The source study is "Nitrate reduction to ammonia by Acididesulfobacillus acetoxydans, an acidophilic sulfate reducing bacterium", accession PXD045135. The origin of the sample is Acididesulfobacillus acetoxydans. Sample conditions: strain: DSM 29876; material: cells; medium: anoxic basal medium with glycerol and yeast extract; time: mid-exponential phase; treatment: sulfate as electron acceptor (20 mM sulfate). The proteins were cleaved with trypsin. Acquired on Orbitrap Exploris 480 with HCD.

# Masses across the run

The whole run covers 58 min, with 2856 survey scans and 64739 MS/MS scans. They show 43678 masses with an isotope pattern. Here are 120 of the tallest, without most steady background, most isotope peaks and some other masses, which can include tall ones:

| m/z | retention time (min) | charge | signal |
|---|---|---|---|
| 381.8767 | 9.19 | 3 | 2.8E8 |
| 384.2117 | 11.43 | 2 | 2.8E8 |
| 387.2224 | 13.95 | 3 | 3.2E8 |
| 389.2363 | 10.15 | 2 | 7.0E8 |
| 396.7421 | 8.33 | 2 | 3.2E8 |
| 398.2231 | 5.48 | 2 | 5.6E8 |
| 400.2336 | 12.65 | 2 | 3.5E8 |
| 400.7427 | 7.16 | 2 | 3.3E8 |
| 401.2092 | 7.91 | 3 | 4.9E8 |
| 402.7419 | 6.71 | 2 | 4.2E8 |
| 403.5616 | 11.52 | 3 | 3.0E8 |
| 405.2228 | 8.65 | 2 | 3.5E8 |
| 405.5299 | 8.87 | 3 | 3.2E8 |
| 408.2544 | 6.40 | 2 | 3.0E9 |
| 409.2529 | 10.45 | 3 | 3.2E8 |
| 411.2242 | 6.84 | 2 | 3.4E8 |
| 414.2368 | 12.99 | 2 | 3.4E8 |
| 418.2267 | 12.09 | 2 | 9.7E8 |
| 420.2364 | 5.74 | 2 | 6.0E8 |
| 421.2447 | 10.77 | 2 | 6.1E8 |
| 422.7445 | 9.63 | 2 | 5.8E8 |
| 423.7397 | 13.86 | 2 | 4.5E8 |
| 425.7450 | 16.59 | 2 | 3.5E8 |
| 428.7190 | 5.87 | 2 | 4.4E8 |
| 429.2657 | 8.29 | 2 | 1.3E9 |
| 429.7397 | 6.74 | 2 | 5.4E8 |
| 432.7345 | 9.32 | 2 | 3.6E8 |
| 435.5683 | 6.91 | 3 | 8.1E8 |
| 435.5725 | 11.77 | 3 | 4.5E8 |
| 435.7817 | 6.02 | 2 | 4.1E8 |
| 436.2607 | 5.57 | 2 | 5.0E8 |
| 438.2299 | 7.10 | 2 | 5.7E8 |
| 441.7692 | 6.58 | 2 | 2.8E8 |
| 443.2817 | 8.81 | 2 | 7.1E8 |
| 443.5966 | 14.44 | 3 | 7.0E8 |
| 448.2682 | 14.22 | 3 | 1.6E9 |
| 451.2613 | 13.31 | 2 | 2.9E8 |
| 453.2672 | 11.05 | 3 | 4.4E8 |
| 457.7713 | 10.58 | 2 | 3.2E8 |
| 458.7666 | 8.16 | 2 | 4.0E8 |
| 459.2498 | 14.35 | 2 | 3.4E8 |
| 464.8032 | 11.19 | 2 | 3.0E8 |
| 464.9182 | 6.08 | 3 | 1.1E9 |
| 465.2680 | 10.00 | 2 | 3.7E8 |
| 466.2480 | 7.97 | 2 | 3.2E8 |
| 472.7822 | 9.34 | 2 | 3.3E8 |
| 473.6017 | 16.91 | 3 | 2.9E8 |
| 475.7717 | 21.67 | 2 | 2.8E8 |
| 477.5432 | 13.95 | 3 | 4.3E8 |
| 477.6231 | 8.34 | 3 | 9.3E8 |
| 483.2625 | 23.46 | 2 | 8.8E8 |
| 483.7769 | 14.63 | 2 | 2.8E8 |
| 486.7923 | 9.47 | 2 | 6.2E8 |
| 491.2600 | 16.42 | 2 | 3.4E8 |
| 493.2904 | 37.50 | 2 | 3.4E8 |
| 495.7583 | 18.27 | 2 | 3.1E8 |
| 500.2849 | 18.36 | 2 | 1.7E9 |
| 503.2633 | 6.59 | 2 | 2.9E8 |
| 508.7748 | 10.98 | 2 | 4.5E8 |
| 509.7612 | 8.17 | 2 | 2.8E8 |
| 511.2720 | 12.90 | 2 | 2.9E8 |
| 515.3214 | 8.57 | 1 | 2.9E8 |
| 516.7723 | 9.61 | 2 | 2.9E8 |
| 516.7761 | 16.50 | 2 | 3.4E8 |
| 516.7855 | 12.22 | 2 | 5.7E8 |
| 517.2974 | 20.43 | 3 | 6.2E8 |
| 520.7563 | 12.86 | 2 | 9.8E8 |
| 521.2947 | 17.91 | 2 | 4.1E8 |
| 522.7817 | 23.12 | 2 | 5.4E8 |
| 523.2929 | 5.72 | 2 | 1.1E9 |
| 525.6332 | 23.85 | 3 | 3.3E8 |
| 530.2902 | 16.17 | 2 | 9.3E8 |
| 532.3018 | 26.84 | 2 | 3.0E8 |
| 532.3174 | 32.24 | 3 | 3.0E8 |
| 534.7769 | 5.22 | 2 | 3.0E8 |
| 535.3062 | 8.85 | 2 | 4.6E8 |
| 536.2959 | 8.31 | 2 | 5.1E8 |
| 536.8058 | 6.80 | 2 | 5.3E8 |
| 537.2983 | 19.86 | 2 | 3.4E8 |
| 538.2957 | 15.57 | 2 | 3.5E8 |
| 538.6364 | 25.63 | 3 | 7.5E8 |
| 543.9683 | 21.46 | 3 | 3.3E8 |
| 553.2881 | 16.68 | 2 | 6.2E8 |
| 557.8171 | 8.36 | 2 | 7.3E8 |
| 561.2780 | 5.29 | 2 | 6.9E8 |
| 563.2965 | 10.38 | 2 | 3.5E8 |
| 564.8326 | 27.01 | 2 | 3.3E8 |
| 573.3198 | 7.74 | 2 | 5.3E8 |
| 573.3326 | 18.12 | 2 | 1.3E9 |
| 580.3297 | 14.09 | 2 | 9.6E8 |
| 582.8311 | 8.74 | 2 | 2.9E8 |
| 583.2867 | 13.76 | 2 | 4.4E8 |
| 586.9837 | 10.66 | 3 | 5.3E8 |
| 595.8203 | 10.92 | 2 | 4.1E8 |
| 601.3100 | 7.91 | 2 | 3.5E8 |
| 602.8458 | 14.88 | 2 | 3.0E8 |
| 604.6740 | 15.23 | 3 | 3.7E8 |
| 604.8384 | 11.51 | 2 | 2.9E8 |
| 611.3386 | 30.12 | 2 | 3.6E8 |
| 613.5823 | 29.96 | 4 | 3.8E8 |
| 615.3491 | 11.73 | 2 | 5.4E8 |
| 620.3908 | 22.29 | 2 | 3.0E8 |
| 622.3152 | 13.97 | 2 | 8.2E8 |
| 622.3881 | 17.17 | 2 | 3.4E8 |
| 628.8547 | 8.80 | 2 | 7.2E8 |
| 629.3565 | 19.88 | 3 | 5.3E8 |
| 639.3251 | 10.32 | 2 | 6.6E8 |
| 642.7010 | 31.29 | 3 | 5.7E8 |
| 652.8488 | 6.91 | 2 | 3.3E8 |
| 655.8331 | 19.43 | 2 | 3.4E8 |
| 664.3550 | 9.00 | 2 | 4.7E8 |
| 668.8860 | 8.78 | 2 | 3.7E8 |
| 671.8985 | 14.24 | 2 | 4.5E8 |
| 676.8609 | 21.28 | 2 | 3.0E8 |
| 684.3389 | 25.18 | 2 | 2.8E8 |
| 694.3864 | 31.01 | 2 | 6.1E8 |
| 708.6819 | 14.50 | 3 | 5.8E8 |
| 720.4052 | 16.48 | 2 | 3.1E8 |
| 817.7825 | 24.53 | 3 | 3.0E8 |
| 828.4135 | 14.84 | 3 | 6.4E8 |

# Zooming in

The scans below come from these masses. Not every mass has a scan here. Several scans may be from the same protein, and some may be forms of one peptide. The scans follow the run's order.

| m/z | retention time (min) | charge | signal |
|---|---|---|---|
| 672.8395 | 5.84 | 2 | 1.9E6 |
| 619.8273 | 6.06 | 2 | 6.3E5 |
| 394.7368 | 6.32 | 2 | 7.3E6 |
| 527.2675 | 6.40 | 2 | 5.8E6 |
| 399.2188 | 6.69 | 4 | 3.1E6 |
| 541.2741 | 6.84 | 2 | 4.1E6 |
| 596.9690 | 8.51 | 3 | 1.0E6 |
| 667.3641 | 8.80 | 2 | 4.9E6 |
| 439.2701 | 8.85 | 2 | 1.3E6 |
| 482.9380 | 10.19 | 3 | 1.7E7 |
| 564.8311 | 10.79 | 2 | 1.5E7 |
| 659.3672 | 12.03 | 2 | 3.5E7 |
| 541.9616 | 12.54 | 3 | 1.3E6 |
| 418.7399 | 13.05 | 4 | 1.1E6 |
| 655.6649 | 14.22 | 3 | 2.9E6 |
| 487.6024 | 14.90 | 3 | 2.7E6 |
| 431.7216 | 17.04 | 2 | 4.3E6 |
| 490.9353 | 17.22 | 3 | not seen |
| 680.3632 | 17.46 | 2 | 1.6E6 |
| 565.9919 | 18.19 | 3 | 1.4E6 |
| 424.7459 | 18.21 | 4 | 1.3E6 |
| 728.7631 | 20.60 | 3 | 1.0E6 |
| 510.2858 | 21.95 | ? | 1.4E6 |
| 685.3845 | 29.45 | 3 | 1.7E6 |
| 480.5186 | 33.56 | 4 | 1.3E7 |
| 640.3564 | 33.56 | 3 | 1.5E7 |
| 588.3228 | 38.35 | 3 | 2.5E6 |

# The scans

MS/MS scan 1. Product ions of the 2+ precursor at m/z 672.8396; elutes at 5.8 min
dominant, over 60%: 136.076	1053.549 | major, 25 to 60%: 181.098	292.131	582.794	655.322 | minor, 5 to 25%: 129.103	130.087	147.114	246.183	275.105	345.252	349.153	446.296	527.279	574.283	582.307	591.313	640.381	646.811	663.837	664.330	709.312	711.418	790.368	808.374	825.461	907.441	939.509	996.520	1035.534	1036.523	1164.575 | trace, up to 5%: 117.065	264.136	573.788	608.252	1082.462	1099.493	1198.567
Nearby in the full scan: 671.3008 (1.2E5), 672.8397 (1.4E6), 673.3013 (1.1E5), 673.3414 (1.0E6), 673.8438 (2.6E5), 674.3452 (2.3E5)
Proposed sequence: YQGGNNAGHTVVK
Certainty: 99%
From: Adenylosuccinate synthetase (purA, A0A8S0WE23)
What each peak is:
* 147.114 = y1
* 246.183 = y2
* 345.252 = y3
* 446.296 = y4
* 640.381 = y6
* 711.418 = y7
* 825.461 = y8
* 939.509 = y9
* 996.520 = y10
* 1053.549 = y11
* 527.279 = y11 2+
* 591.313 = y12 2+
* 292.131 = b2
* 349.153 = b3
* 1099.493 = b11
* 1198.567 = b12
* 129.103 = y1-H2O
* 130.087 = y1-NH3
* 1035.534 = y11-H2O
* 1036.523 = y11-NH3
* 1164.575 = y12-NH3
* 582.307 = y12-H2O 2+
* 582.794 = y12-NH3 2+
* 275.105 = b2-NH3
* 1082.462 = b11-NH3
* 264.136 = a2
* 663.837 = p-H2O 2+
* 664.330 = p-NH3 2+
* 136.076 = Imm-Y

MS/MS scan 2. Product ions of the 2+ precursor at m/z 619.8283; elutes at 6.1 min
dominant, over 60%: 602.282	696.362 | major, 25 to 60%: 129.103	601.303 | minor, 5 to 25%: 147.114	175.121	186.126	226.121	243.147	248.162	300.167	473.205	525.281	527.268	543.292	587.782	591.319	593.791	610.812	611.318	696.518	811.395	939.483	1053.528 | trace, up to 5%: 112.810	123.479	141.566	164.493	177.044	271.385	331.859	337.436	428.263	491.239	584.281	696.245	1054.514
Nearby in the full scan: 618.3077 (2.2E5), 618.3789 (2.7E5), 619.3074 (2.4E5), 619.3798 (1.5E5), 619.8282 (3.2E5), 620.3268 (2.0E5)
Proposed sequence: GKNKDPHTWR
Certainty: 99%
From: Cobalt-precorrin-5B C(1)-methyltransferase (cbiD, A0A8S0WZD1)
What each peak is:
* 175.121 = y1
* 696.362 = y5
* 811.395 = y6
* 939.483 = y7
* 1053.528 = y8
* 527.268 = y8 2+
* 591.319 = y9 2+
* 186.126 = b2
* 300.167 = b3
* 428.263 = b4
* 543.292 = b5
* 525.281 = b5-H2O
* 610.812 = p-H2O 2+
* 611.318 = p-NH3 2+
* 243.147 = internal KN

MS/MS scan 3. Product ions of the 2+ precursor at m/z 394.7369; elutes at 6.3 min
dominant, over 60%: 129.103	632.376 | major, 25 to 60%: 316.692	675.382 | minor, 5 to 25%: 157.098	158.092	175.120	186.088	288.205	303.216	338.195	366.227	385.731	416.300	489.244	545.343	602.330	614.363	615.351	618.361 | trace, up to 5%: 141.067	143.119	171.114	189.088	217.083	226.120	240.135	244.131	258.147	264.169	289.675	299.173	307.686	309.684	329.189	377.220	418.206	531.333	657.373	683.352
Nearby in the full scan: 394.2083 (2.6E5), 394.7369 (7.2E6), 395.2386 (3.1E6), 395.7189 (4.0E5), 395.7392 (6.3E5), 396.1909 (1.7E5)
Proposed sequence: GVSEKLR
Certainty: 95%
From: Membrane af1562 transmembrane (DEACI_0571, A0A8S0WE83)
What each peak is:
* 175.120 = y1
* 288.205 = y2
* 416.300 = y3
* 545.343 = y4
* 632.376 = y5
* 316.692 = y5 2+
* 366.227 = y6 2+
* 157.098 = b2
* 244.131 = b3
* 158.092 = y1-NH3
* 264.169 = y4-H2O 2+
* 614.363 = y5-H2O
* 615.351 = y5-NH3
* 307.686 = y5-H2O 2+
* 226.120 = b3-H2O
* 129.103 = a2
* 385.731 = p-H2O 2+
* 189.088 = internal SE-CO
* 217.083 = internal SE
* 240.135 = internal EK-H2O
* 258.147 = internal EK
Probably mixed in: NAIAGADR [z=2] - b2 186.088, b3 299.173, y4 418.206, y5 489.244, y6 602.330

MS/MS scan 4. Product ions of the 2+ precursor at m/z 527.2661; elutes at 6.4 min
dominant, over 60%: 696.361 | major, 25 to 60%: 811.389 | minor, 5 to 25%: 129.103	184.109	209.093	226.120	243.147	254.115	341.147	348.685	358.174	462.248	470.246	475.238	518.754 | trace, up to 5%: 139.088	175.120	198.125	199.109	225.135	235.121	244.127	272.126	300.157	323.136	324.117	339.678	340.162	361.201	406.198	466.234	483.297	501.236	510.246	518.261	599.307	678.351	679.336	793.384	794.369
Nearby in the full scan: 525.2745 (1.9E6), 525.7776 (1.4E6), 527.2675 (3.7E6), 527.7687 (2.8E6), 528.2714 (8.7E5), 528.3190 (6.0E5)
Against scan 2, this peptide measures about 185.12 Da lighter. The peaks in common include scan 2's y1, y5 and y6. Moved by the same mass: that scan's b4 to 243.147 (b2 here), b5 to 358.174 (b3 here).
Proposed sequence: NKDPHTWR
Certainty: 99%
From: Cobalt-precorrin-5B C(1)-methyltransferase (cbiD, A0A8S0WZD1)
What each peak is:
* 175.120 = y1
* 361.201 = y2
* 462.248 = y3
* 599.307 = y4
* 300.157 = y4 2+
* 696.361 = y5
* 348.685 = y5 2+
* 811.389 = y6
* 406.198 = y6 2+
* 470.246 = y7 2+
* 243.147 = b2
* 358.174 = b3
* 678.351 = y5-H2O
* 679.336 = y5-NH3
* 339.678 = y5-H2O 2+
* 793.384 = y6-H2O
* 794.369 = y6-NH3
* 225.135 = b2-H2O
* 226.120 = b2-NH3
* 340.162 = b3-H2O
* 341.147 = b3-NH3
* 518.261 = p-H2O 2+
* 518.754 = p-NH3 2+
* 235.121 = internal PH

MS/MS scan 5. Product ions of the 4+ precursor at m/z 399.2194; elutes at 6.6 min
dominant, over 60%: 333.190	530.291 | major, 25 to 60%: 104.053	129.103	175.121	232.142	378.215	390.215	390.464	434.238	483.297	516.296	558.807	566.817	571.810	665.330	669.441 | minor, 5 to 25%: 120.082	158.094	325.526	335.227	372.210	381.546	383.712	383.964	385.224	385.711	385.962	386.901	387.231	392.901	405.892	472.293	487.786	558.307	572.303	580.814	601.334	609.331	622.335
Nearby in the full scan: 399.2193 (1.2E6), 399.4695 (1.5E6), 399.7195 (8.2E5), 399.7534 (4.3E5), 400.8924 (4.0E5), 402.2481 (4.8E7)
Proposed sequence: IRDKGREFGTTTGR
Certainty: 90%
From: Adenylosuccinate synthetase (purA, A0A8S0WE23)
What each peak is:
* 175.121 = y1
* 232.142 = y2
* 333.190 = y3
* 434.238 = y4
* 385.224 = b3
* 530.291 = b9 2+
* 580.814 = b10 2+
* 158.094 = y1-NH3
* 571.810 = b10-H2O 2+
* 572.303 = b10-NH3 2+
* 622.335 = b11-H2O 2+
* 120.082 = Imm-F

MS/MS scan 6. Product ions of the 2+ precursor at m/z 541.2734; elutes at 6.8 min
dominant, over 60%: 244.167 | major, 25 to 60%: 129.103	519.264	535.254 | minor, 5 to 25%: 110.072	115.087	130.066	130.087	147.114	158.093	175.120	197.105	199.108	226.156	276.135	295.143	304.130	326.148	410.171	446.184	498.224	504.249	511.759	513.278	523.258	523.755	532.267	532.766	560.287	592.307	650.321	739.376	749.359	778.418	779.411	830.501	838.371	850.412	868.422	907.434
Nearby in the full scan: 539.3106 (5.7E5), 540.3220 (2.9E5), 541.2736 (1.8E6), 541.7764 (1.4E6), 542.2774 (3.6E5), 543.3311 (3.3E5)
Proposed sequence: GREFGTTTGR
Certainty: 99%
From: Adenylosuccinate synthetase (purA, A0A8S0WE23)
What each peak is:
* 175.120 = y1
* 592.307 = y6
* 739.376 = y7
* 868.422 = y8
* 749.359 = b7
* 850.412 = b8
* 907.434 = b9
* 158.093 = y1-NH3
* 504.249 = y9-NH3 2+
* 197.105 = b2-NH3
* 326.148 = b3-NH3
* 532.267 = p-H2O 2+
* 532.766 = p-NH3 2+

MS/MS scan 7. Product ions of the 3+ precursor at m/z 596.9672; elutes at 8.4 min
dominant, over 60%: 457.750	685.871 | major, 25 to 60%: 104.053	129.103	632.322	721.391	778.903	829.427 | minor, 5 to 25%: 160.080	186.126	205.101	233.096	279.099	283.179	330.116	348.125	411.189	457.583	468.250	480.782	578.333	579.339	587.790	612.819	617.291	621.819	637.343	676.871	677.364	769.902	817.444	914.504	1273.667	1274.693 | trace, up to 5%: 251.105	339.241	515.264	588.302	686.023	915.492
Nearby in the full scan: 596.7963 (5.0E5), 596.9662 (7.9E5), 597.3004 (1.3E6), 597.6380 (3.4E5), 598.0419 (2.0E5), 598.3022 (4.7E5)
Proposed sequence: MTDAPPTDVRKTEAEK
Certainty: 90%
From: Cobalt-precorrin-5B C(1)-methyltransferase (cbiD, A0A8S0WZD1)
What each peak is:
* 480.782 = y8 2+
* 637.343 = y11 2+
* 685.871 = y12 2+
* 721.391 = y13 2+
* 778.903 = y14 2+
* 829.427 = y15 2+
* 233.096 = b2
* 348.125 = b3
* 129.103 = y1-H2O
* 676.871 = y12-H2O 2+
* 677.364 = y12-NH3 2+
* 769.902 = y14-H2O 2+
* 330.116 = b3-H2O
* 205.101 = a2
* 411.189 = internal PPTD
* 104.053 = Imm-M

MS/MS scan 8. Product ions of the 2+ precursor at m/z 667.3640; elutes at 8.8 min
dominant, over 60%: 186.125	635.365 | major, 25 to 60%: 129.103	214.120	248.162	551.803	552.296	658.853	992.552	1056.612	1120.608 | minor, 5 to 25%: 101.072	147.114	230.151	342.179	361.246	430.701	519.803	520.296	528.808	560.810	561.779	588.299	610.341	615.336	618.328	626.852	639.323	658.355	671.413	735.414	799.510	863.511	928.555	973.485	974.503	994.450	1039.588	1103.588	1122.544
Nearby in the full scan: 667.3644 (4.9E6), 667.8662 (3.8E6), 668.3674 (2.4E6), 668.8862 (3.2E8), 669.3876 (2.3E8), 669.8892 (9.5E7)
Proposed sequence: NVQEKNM(+15.99)LLTK
Certainty: 99%
From: Adenylosuccinate synthetase (purA, A0A8S0WE23)
What each peak is:
* 147.114 = y1
* 248.162 = y2
* 361.246 = y3
* 735.414 = y6
* 863.511 = y7
* 992.552 = y8
* 1120.608 = y9
* 560.810 = y9 2+
* 610.341 = y10 2+
* 214.120 = b2
* 342.179 = b3
* 430.701 = b7 2+
* 973.485 = b8
* 129.103 = y1-H2O
* 230.151 = y2-H2O
* 671.413 = y6-CH4SO
* 799.510 = y7-CH4SO
* 928.555 = y8-CH4SO
* 1056.612 = y9-CH4SO
* 1103.588 = y9-NH3
* 528.808 = y9-CH4SO 2+
* 551.803 = y9-H2O 2+
* 552.296 = y9-NH3 2+
* 186.125 = a2
* 635.365 = p-CH4SO 2+
* 658.355 = p-H2O 2+
* 658.853 = p-NH3 2+
* 101.072 = Imm-Q

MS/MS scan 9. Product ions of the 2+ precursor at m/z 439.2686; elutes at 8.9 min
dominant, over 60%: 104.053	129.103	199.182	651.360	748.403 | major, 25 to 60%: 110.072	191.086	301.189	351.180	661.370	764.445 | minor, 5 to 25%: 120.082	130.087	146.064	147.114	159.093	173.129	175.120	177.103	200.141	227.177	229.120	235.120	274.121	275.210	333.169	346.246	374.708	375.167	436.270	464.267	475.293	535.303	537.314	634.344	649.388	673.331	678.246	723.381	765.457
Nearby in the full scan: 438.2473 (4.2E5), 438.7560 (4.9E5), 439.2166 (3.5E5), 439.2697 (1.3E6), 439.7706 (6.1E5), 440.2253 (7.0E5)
Proposed sequence: ILNVHPGK
Certainty: 99%
From: P-type Ca(2+) transporter (DEACI_0138, A0A8S0W547)
What each peak is:
* 147.114 = y1
* 301.189 = y3
* 537.314 = y5
* 651.360 = y6
* 764.445 = y7
* 227.177 = b2
* 129.103 = y1-H2O
* 130.087 = y1-NH3
* 199.182 = a2
* 351.180 = internal NVH
* 464.267 = internal LNVH
* 110.072 = Imm-H

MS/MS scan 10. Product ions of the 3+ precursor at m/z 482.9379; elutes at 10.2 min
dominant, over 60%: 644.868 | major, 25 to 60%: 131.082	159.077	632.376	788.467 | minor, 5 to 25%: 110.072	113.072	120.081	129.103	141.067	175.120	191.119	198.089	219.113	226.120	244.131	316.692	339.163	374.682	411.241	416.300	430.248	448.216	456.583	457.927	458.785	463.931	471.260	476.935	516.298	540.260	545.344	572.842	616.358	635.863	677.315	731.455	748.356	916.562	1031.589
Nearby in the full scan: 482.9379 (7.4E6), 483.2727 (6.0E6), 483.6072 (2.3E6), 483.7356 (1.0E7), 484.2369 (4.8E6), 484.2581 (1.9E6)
Compared with scan 3, this peptide measures about 658.33 Da heavier. The peaks in common include scan 3's y1, y3, y4, y5 and y5 2+.
Proposed sequence: GTGSLDKGVSEKLR
Certainty: 99%
From: Membrane af1562 transmembrane (DEACI_0571, A0A8S0WE83)
What each peak is:
* 175.120 = y1
* 416.300 = y3
* 545.344 = y4
* 632.376 = y5
* 316.692 = y5 2+
* 788.467 = y7
* 916.562 = y8
* 458.785 = y8 2+
* 1031.589 = y9
* 516.298 = y9 2+
* 572.842 = y10 2+
* 616.358 = y11 2+
* 411.241 = y11 3+
* 644.868 = y12 2+
* 430.248 = y12 3+
* 463.931 = y13 3+
* 159.077 = b2
* 635.863 = y12-H2O 2+
* 141.067 = b2-H2O
* 198.089 = b3-H2O
* 131.082 = a2
* 476.935 = p-H2O 3+
* 244.131 = internal DK

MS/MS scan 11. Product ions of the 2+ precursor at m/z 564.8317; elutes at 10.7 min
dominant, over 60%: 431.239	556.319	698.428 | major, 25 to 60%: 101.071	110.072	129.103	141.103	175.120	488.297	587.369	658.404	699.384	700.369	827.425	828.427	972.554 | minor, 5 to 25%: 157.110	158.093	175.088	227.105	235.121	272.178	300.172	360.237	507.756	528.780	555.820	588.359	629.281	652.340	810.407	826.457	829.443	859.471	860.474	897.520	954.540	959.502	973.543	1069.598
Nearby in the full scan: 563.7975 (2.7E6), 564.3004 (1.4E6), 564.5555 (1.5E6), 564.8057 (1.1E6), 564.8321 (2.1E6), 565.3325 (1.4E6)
Proposed sequence: RILISDQAGR
Certainty: 99%
From: Citramalate synthase (DEACI_0065, A0A8S0VVG6)
What each peak is:
* 175.120 = y1
* 431.239 = y4
* 859.471 = y8
* 972.554 = y9
* 698.428 = b6
* 897.520 = b8
* 954.540 = b9
* 157.110 = y1-H2O
* 158.093 = y1-NH3
* 555.820 = p-H2O 2+
* 556.319 = p-NH3 2+
* 101.071 = Imm-Q
* 860.474 = y8 iso1

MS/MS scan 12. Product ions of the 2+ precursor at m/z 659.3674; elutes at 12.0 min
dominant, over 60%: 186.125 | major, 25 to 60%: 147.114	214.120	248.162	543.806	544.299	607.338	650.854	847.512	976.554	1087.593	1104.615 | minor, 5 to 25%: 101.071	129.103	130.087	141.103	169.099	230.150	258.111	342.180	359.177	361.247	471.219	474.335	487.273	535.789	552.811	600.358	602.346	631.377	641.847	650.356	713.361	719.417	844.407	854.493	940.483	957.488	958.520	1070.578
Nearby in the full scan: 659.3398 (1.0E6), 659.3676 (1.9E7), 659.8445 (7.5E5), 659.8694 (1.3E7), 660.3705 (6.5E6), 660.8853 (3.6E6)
Against scan 8, the neutral mass is about 15.99 Da lighter. The peaks in common include that scan's b2, b3, y1, y2 and y3. Shifted by that mass: that scan's b8 to 957.488, y6 to 719.417, y7 to 847.512, y8 to 976.554, y9 to 1104.615.
Proposed sequence: NVQEKNMLLTK
Certainty: 99%
From: Adenylosuccinate synthetase (purA, A0A8S0WE23)
What each peak is:
* 147.114 = y1
* 248.162 = y2
* 361.247 = y3
* 474.335 = y4
* 719.417 = y6
* 847.512 = y7
* 976.554 = y8
* 1104.615 = y9
* 552.811 = y9 2+
* 602.346 = y10 2+
* 214.120 = b2
* 342.180 = b3
* 471.219 = b4
* 713.361 = b6
* 844.407 = b7
* 957.488 = b8
* 1070.578 = b9
* 535.789 = b9 2+
* 129.103 = y1-H2O
* 130.087 = y1-NH3
* 230.150 = y2-H2O
* 1087.593 = y9-NH3
* 543.806 = y9-H2O 2+
* 544.299 = y9-NH3 2+
* 186.125 = a2
* 650.356 = p-H2O 2+
* 650.854 = p-NH3 2+
* 258.111 = internal QE
* 359.177 = internal NML
* 487.273 = internal KNML
* 101.071 = Imm-Q

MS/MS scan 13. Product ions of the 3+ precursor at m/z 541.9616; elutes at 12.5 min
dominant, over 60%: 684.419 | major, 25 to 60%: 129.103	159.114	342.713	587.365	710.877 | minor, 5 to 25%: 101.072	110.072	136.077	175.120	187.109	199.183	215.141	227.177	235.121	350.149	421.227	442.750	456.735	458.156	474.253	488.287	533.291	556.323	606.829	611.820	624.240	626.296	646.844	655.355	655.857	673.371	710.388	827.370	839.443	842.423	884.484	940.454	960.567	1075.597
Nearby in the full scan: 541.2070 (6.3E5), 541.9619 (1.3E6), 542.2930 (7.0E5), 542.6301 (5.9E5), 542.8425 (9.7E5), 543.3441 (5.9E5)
Proposed sequence: SVQPHDYLPGQVRK
Certainty: 99%
From: NAD dependent epimerase/dehydratase family (DEACI_2861, A0A8S0W423)
What each peak is:
* 587.365 = y5
* 684.419 = y6
* 342.713 = y6 2+
* 960.567 = y8
* 1075.597 = y9
* 606.829 = y10 2+
* 655.355 = y11 2+
* 187.109 = b2
* 827.370 = b7
* 940.454 = b8
* 129.103 = y1-H2O
* 646.844 = y11-NH3 2+
* 710.388 = y12-H2O 2+
* 710.877 = y12-NH3 2+
* 159.114 = a2
* 235.121 = internal PH
* 350.149 = internal PHD
* 626.296 = internal PHDYL
* 101.072 = Imm-Q
* 110.072 = Imm-H
* 136.077 = Imm-Y
* 655.857 = y11 2+ iso1

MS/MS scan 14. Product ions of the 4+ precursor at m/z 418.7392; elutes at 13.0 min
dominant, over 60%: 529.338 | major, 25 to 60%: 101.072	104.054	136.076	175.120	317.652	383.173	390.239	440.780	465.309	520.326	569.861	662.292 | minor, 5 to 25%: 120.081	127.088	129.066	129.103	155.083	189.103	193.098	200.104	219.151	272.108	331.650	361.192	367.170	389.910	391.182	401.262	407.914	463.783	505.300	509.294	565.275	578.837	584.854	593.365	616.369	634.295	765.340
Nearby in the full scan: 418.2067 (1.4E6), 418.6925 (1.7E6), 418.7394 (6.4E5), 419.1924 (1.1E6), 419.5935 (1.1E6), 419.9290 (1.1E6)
Proposed sequence: GAQGGYVLGREPAKIR
Certainty: 90%
From: HTH-type transcriptional regulator CymR (DEACI_1485, A0A8S0VX38)
What each peak is:
* 175.120 = y1
* 463.783 = y8 2+
* 520.326 = y9 2+
* 569.861 = y10 2+
* 129.066 = b2
* 101.072 = a2
* 136.076 = Imm-Y

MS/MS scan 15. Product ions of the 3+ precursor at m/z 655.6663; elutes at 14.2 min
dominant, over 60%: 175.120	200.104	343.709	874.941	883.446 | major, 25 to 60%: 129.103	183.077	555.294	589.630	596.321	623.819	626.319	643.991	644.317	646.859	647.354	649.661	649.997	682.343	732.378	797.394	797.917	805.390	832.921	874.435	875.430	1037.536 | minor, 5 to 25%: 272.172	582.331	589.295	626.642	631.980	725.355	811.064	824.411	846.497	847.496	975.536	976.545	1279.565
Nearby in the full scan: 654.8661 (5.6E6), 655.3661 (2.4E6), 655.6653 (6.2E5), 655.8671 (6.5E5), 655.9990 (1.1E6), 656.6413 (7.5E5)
Proposed sequence: AQTAMVGDRSFDVQGARR
Certainty: 90%
From: 5'-nucleotidase (DEACI_2595, A0A8S0XY23)
What each peak is:
* 175.120 = y1
* 343.709 = y6 2+
* 596.321 = y10 2+
* 682.343 = y12 2+
* 797.394 = y14 2+
* 832.921 = y15 2+
* 883.446 = y16 2+
* 589.295 = y16 3+
* 200.104 = b2
* 1279.565 = b12
* 824.411 = y15-NH3 2+
* 874.435 = y16-H2O 2+
* 874.941 = y16-NH3 2+
* 183.077 = b2-NH3
* 649.661 = p-H2O 3+
* 649.997 = p-NH3 3+
* 589.630 = y16 3+ iso1

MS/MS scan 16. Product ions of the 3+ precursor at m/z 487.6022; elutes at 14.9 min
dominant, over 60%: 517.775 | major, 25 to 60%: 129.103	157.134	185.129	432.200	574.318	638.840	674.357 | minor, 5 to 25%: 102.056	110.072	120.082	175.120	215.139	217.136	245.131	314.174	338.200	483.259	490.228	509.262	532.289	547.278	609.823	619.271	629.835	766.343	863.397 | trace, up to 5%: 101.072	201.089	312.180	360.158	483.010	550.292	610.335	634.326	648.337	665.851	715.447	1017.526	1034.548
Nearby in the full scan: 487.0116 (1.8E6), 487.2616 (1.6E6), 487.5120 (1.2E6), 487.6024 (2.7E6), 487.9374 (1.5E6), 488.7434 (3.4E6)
Proposed sequence: LAEIPFDSERKR
Certainty: 99%
From: P-type Ca(2+) transporter (DEACI_0138, A0A8S0W547)
What each peak is:
* 175.120 = y1
* 338.200 = y5 2+
* 1034.548 = y8
* 517.775 = y8 2+
* 574.318 = y9 2+
* 638.840 = y10 2+
* 674.357 = y11 2+
* 185.129 = b2
* 314.174 = b3
* 1017.526 = y8-NH3
* 509.262 = y8-NH3 2+
* 629.835 = y10-H2O 2+
* 665.851 = y11-NH3 2+
* 157.134 = a2
* 201.089 = internal AE
* 217.136 = internal PF-CO
* 245.131 = internal PF
* 360.158 = internal PFD
* 102.056 = Imm-E
* 120.082 = Imm-F

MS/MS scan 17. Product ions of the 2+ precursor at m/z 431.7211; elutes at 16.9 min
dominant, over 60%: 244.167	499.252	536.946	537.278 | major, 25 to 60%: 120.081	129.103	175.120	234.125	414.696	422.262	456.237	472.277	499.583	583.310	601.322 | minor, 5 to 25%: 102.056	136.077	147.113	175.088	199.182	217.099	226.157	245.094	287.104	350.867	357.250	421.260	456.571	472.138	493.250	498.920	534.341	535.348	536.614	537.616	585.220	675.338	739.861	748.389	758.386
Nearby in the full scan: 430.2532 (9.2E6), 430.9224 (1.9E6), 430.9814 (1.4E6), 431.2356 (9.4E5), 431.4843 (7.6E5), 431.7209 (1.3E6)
Proposed sequence: NFEDLPK
Certainty: 99%
From: Adenylosuccinate synthetase (purA, A0A8S0WE23)
What each peak is:
* 147.113 = y1
* 244.167 = y2
* 357.250 = y3
* 472.277 = y4
* 601.322 = y5
* 748.389 = y6
* 129.103 = y1-H2O
* 226.157 = y2-H2O
* 583.310 = y5-H2O
* 245.094 = b2-NH3
* 234.125 = a2
* 102.056 = Imm-E
* 120.081 = Imm-F

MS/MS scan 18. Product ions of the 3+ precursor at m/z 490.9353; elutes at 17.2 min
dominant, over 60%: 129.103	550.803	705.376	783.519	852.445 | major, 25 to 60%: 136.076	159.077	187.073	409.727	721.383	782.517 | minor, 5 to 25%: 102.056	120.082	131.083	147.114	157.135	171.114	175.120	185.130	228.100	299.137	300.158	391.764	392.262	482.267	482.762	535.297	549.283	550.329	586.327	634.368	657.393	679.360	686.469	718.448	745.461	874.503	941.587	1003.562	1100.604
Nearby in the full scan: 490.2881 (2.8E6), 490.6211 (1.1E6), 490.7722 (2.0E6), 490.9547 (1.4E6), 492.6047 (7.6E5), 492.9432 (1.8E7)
Proposed sequence: IGEAPEESEILKR
Certainty: 99%
From: Citramalate synthase (DEACI_0065, A0A8S0VVG6)
What each peak is:
* 175.120 = y1
* 745.461 = y6
* 874.503 = y7
* 1100.604 = y9
* 550.803 = y9 2+
* 586.327 = y10 2+
* 679.360 = y12 2+
* 171.114 = b2
* 300.158 = b3
* 102.056 = Imm-E

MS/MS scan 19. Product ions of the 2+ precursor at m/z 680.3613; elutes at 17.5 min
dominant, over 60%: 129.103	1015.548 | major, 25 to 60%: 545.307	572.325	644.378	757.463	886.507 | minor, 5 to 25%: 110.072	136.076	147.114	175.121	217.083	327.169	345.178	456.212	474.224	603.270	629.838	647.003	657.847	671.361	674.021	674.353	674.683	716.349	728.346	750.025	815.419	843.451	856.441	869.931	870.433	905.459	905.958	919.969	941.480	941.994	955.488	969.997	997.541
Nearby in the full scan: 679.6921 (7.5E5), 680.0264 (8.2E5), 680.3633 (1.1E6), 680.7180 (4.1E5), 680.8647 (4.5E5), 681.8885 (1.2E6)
Proposed sequence: TDKEELVGEALR
Certainty: 99%
From: 5'-nucleotidase (DEACI_2595, A0A8S0XY23)
What each peak is:
* 175.121 = y1
* 545.307 = y5
* 644.378 = y6
* 757.463 = y7
* 886.507 = y8
* 1015.548 = y9
* 572.325 = y10 2+
* 629.838 = y11 2+
* 217.083 = b2
* 345.178 = b3
* 474.224 = b4
* 603.270 = b5
* 716.349 = b6
* 815.419 = b7
* 997.541 = y9-H2O
* 327.169 = b3-H2O
* 456.212 = b4-H2O
* 671.361 = p-H2O 2+

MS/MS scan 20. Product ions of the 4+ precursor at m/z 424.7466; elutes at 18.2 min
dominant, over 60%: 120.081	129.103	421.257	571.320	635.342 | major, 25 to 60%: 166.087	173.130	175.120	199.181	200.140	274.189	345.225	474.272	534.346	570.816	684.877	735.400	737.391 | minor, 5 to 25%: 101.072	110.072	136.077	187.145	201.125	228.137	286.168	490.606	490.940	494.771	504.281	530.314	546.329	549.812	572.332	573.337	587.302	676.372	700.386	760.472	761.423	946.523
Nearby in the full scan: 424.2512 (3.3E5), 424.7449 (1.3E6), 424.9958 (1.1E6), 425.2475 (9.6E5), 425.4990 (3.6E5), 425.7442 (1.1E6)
Proposed sequence: ILTVEHRLYPEAVR
Certainty: 99%
From: Phosphoribosylglycinamide formyltransferase (purN, A0A8S0WFE9)
What each peak is:
* 175.120 = y1
* 274.189 = y2
* 345.225 = y3
* 474.272 = y4
* 571.320 = y5
* 286.168 = y5 2+
* 570.816 = y9 2+
* 635.342 = y10 2+
* 684.877 = y11 2+
* 735.400 = y12 2+
* 490.606 = y12 3+
* 676.372 = b11 2+
* 761.423 = b13 2+
* 199.181 = a2
* 173.130 = internal TV-CO
* 201.125 = internal TV
* 530.314 = internal RLYP
* 110.072 = Imm-H
* 136.077 = Imm-Y
* 490.940 = y12 3+ iso1

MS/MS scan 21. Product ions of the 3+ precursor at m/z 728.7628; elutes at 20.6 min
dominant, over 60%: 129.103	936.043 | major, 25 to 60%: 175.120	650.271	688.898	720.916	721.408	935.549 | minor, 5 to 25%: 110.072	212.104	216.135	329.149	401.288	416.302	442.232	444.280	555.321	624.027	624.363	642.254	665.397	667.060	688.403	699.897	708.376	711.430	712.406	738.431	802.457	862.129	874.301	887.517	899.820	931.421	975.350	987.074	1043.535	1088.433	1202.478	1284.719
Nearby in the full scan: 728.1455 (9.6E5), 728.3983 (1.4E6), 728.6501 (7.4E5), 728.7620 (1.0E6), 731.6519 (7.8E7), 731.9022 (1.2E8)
Proposed sequence: VSKPGLQVPVGEAAINPVPRR
Certainty: 60%
From: Cobalt-precorrin-5B C(1)-methyltransferase (cbiD, A0A8S0WZD1), if the peptide is right
What each peak is:
* 175.120 = y1
* 738.431 = y6
* 688.403 = y13 2+
* 935.549 = y18 2+
* 624.027 = y18 3+
* 721.408 = y6-NH3
* 688.898 = y13 2+ iso1

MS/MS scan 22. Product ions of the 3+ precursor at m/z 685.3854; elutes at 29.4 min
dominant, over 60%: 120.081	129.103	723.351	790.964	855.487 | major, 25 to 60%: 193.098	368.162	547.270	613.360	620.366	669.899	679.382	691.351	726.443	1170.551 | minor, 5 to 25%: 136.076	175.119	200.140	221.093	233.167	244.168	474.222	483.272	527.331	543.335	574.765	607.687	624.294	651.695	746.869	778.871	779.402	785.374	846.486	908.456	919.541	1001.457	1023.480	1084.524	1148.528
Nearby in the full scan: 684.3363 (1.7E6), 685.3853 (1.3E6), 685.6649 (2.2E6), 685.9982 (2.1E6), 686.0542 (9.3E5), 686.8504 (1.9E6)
Relative to scan 19, this peptide measures about 694.43 Da heavier. The peaks in common include that scan's b4 and y1. Moved by the same mass, divided by the ion's charge: that scan's y10 2+ to 919.541 (y17 2+ here).
Proposed sequence: TDKEELVGEALRGLPLSAR
Certainty: 99%
From: 5'-nucleotidase (DEACI_2595, A0A8S0XY23)
What each peak is:
* 175.119 = y1
* 527.331 = y10 2+
* 620.366 = y12 2+
* 669.899 = y13 2+
* 726.443 = y14 2+
* 790.964 = y15 2+
* 855.487 = y16 2+
* 919.541 = y17 2+
* 613.360 = y17 3+
* 474.222 = b4
* 846.486 = y16-H2O 2+
* 691.351 = b13-NH3 2+
* 679.382 = p-H2O 3+

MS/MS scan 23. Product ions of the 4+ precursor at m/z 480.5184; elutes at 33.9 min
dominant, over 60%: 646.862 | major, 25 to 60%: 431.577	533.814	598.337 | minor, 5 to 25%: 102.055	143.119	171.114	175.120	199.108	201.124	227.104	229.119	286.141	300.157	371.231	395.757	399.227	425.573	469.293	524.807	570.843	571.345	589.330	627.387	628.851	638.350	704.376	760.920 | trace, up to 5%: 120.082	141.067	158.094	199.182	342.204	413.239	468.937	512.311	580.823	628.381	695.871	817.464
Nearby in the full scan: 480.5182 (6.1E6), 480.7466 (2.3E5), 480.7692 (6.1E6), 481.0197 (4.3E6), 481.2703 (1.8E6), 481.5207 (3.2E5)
Proposed sequence: VADLLDPEEFAFKLRR
Certainty: 99%
From: Adenylosuccinate synthetase (purA, A0A8S0WE23)
What each peak is:
* 175.120 = y1
* 395.757 = y6 2+
* 469.293 = y7 2+
* 533.814 = y8 2+
* 598.337 = y9 2+
* 646.862 = y10 2+
* 431.577 = y10 3+
* 704.376 = y11 2+
* 760.920 = y12 2+
* 817.464 = y13 2+
* 171.114 = b2
* 286.141 = b3
* 399.227 = b4
* 512.311 = b5
* 158.094 = y1-NH3
* 524.807 = y8-H2O 2+
* 589.330 = y9-H2O 2+
* 638.350 = y10-NH3 2+
* 143.119 = a2
* 371.231 = a4
* 199.108 = internal PE-CO
* 201.124 = internal DL-CO
* 227.104 = internal PE
* 229.119 = internal DL
* 300.157 = internal ADL
* 342.204 = internal DLL
* 413.239 = internal ADLL
* 102.055 = Imm-E
* 120.082 = Imm-F

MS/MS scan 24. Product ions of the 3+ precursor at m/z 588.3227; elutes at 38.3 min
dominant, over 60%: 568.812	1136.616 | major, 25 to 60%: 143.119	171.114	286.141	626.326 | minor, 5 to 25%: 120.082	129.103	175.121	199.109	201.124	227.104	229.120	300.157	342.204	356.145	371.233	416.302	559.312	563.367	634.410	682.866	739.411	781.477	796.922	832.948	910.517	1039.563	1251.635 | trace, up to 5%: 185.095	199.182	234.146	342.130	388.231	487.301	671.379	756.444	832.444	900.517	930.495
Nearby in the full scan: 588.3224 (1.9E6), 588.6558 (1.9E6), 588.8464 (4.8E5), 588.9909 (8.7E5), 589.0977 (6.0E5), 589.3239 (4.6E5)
Compared with scan 23, the neutral mass is about 156.10 Da lighter. Recurring here: scan 23's b2, b3 and y1. Shifted by that mass, divided by the ion's charge: scan 23's y10 2+ to 568.812 (y9 2+ here), y11 2+ to 626.326 (y10 2+ here), y12 2+ to 682.866 (y11 2+ here), y13 2+ to 739.411 (y12 2+ here).
Proposed sequence: VADLLDPEEFAFKLR
Certainty: 99%
From: Adenylosuccinate synthetase (purA, A0A8S0WE23)
What each peak is:
* 175.121 = y1
* 416.302 = y3
* 563.367 = y4
* 634.410 = y5
* 781.477 = y6
* 910.517 = y7
* 1039.563 = y8
* 1136.616 = y9
* 568.812 = y9 2+
* 1251.635 = y10
* 626.326 = y10 2+
* 682.866 = y11 2+
* 739.411 = y12 2+
* 796.922 = y13 2+
* 832.444 = y14 2+
* 171.114 = b2
* 286.141 = b3
* 143.119 = a2
* 199.109 = internal PE-CO
* 201.124 = internal DL-CO
* 227.104 = internal PE
* 229.120 = internal DL
* 300.157 = internal ADL
* 342.130 = internal DPE
* 342.204 = internal DLL
* 356.145 = internal PEE
* 120.082 = Imm-F
* 832.948 = y14 2+ iso1

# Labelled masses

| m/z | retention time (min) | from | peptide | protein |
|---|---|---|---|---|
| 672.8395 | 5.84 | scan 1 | YQGGNNAGHTVVK | purA |
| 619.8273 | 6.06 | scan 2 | GKNKDPHTWR | cbiD |
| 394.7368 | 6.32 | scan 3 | GVSEKLR | Membrane af1562 transmembrane (A0A8S0WE83) |
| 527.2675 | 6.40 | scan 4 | NKDPHTWR | cbiD |
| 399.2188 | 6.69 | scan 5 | IRDKGREFGTTTGR | purA |
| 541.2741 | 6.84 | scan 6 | GREFGTTTGR | purA |
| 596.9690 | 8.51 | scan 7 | MTDAPPTDVRKTEAEK | cbiD |
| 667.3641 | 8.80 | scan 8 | NVQEKNM(+15.99)LLTK | purA |
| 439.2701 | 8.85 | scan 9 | ILNVHPGK | P-type Ca(2+) transporter (A0A8S0W547) |
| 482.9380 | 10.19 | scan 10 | GTGSLDKGVSEKLR | Membrane af1562 transmembrane (A0A8S0WE83) |
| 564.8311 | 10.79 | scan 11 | RILISDQAGR | Citramalate synthase (A0A8S0VVG6) |
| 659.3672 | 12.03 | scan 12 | NVQEKNMLLTK | purA |
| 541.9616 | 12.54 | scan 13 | SVQPHDYLPGQVRK | NAD dependent epimerase/dehydratase family (A0A8S0W423) |
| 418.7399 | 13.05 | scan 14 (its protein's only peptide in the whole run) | GAQGGYVLGREPAKIR | HTH-type transcriptional regulator CymR (A0A8S0VX38) (rests on one peptide) |
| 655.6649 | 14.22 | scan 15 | AQTAMVGDRSFDVQGARR | 5'-nucleotidase (A0A8S0XY23) |
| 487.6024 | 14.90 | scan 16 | LAEIPFDSERKR | P-type Ca(2+) transporter (A0A8S0W547) |
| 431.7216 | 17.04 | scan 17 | NFEDLPK | purA |
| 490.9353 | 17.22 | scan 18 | IGEAPEESEILKR | Citramalate synthase (A0A8S0VVG6) |
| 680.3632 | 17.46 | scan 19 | TDKEELVGEALR | 5'-nucleotidase (A0A8S0XY23) |
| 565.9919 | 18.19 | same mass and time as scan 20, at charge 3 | ILTVEHRLYPEAVR | purN |
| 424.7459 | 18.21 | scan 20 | ILTVEHRLYPEAVR | purN |
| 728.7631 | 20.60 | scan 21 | VSKPGLQVPVGEAAINPVPRR (uncertain) | cbiD, if the peptide is right |
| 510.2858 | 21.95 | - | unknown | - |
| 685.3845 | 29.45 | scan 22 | TDKEELVGEALRGLPLSAR | 5'-nucleotidase (A0A8S0XY23) |
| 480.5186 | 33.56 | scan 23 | VADLLDPEEFAFKLRR | purA |
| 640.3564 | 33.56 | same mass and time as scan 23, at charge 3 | VADLLDPEEFAFKLRR | purA |
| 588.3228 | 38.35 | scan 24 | VADLLDPEEFAFKLR | purA |

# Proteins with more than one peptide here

- Scans 1, 5, 6, 8, 12, 17, 23 and 24: 7 peptides of Adenylosuccinate synthetase (purA, A0A8S0WE23). These scans cover residues 33-45, 147-173, 289-302 and 385-391 of its 427 residues.
- Scans 2, 4 and 7: 3 peptides of Cobalt-precorrin-5B C(1)-methyltransferase (cbiD, A0A8S0WZD1). These scans cover residues 2-11 and 61-76 of its 418 residues. Scan 21 may belong here too.
- Scans 3 and 10: 2 peptides of Membrane af1562 transmembrane (DEACI_0571, A0A8S0WE83). These scans cover residues 22-35 of its 170 residues.
- Scans 9 and 16: 2 peptides of P-type Ca(2+) transporter (DEACI_0138, A0A8S0W547). These scans cover residues 36-43 and 462-473 of its 930 residues.
- Scans 11 and 18: 2 peptides of Citramalate synthase (DEACI_0065, A0A8S0VVG6). These scans cover residues 140-152 and 388-397 of its 585 residues.
- Scans 15, 19 and 22: 3 peptides of 5'-nucleotidase (DEACI_2595, A0A8S0XY23). These scans cover residues 142-178 of its 216 residues.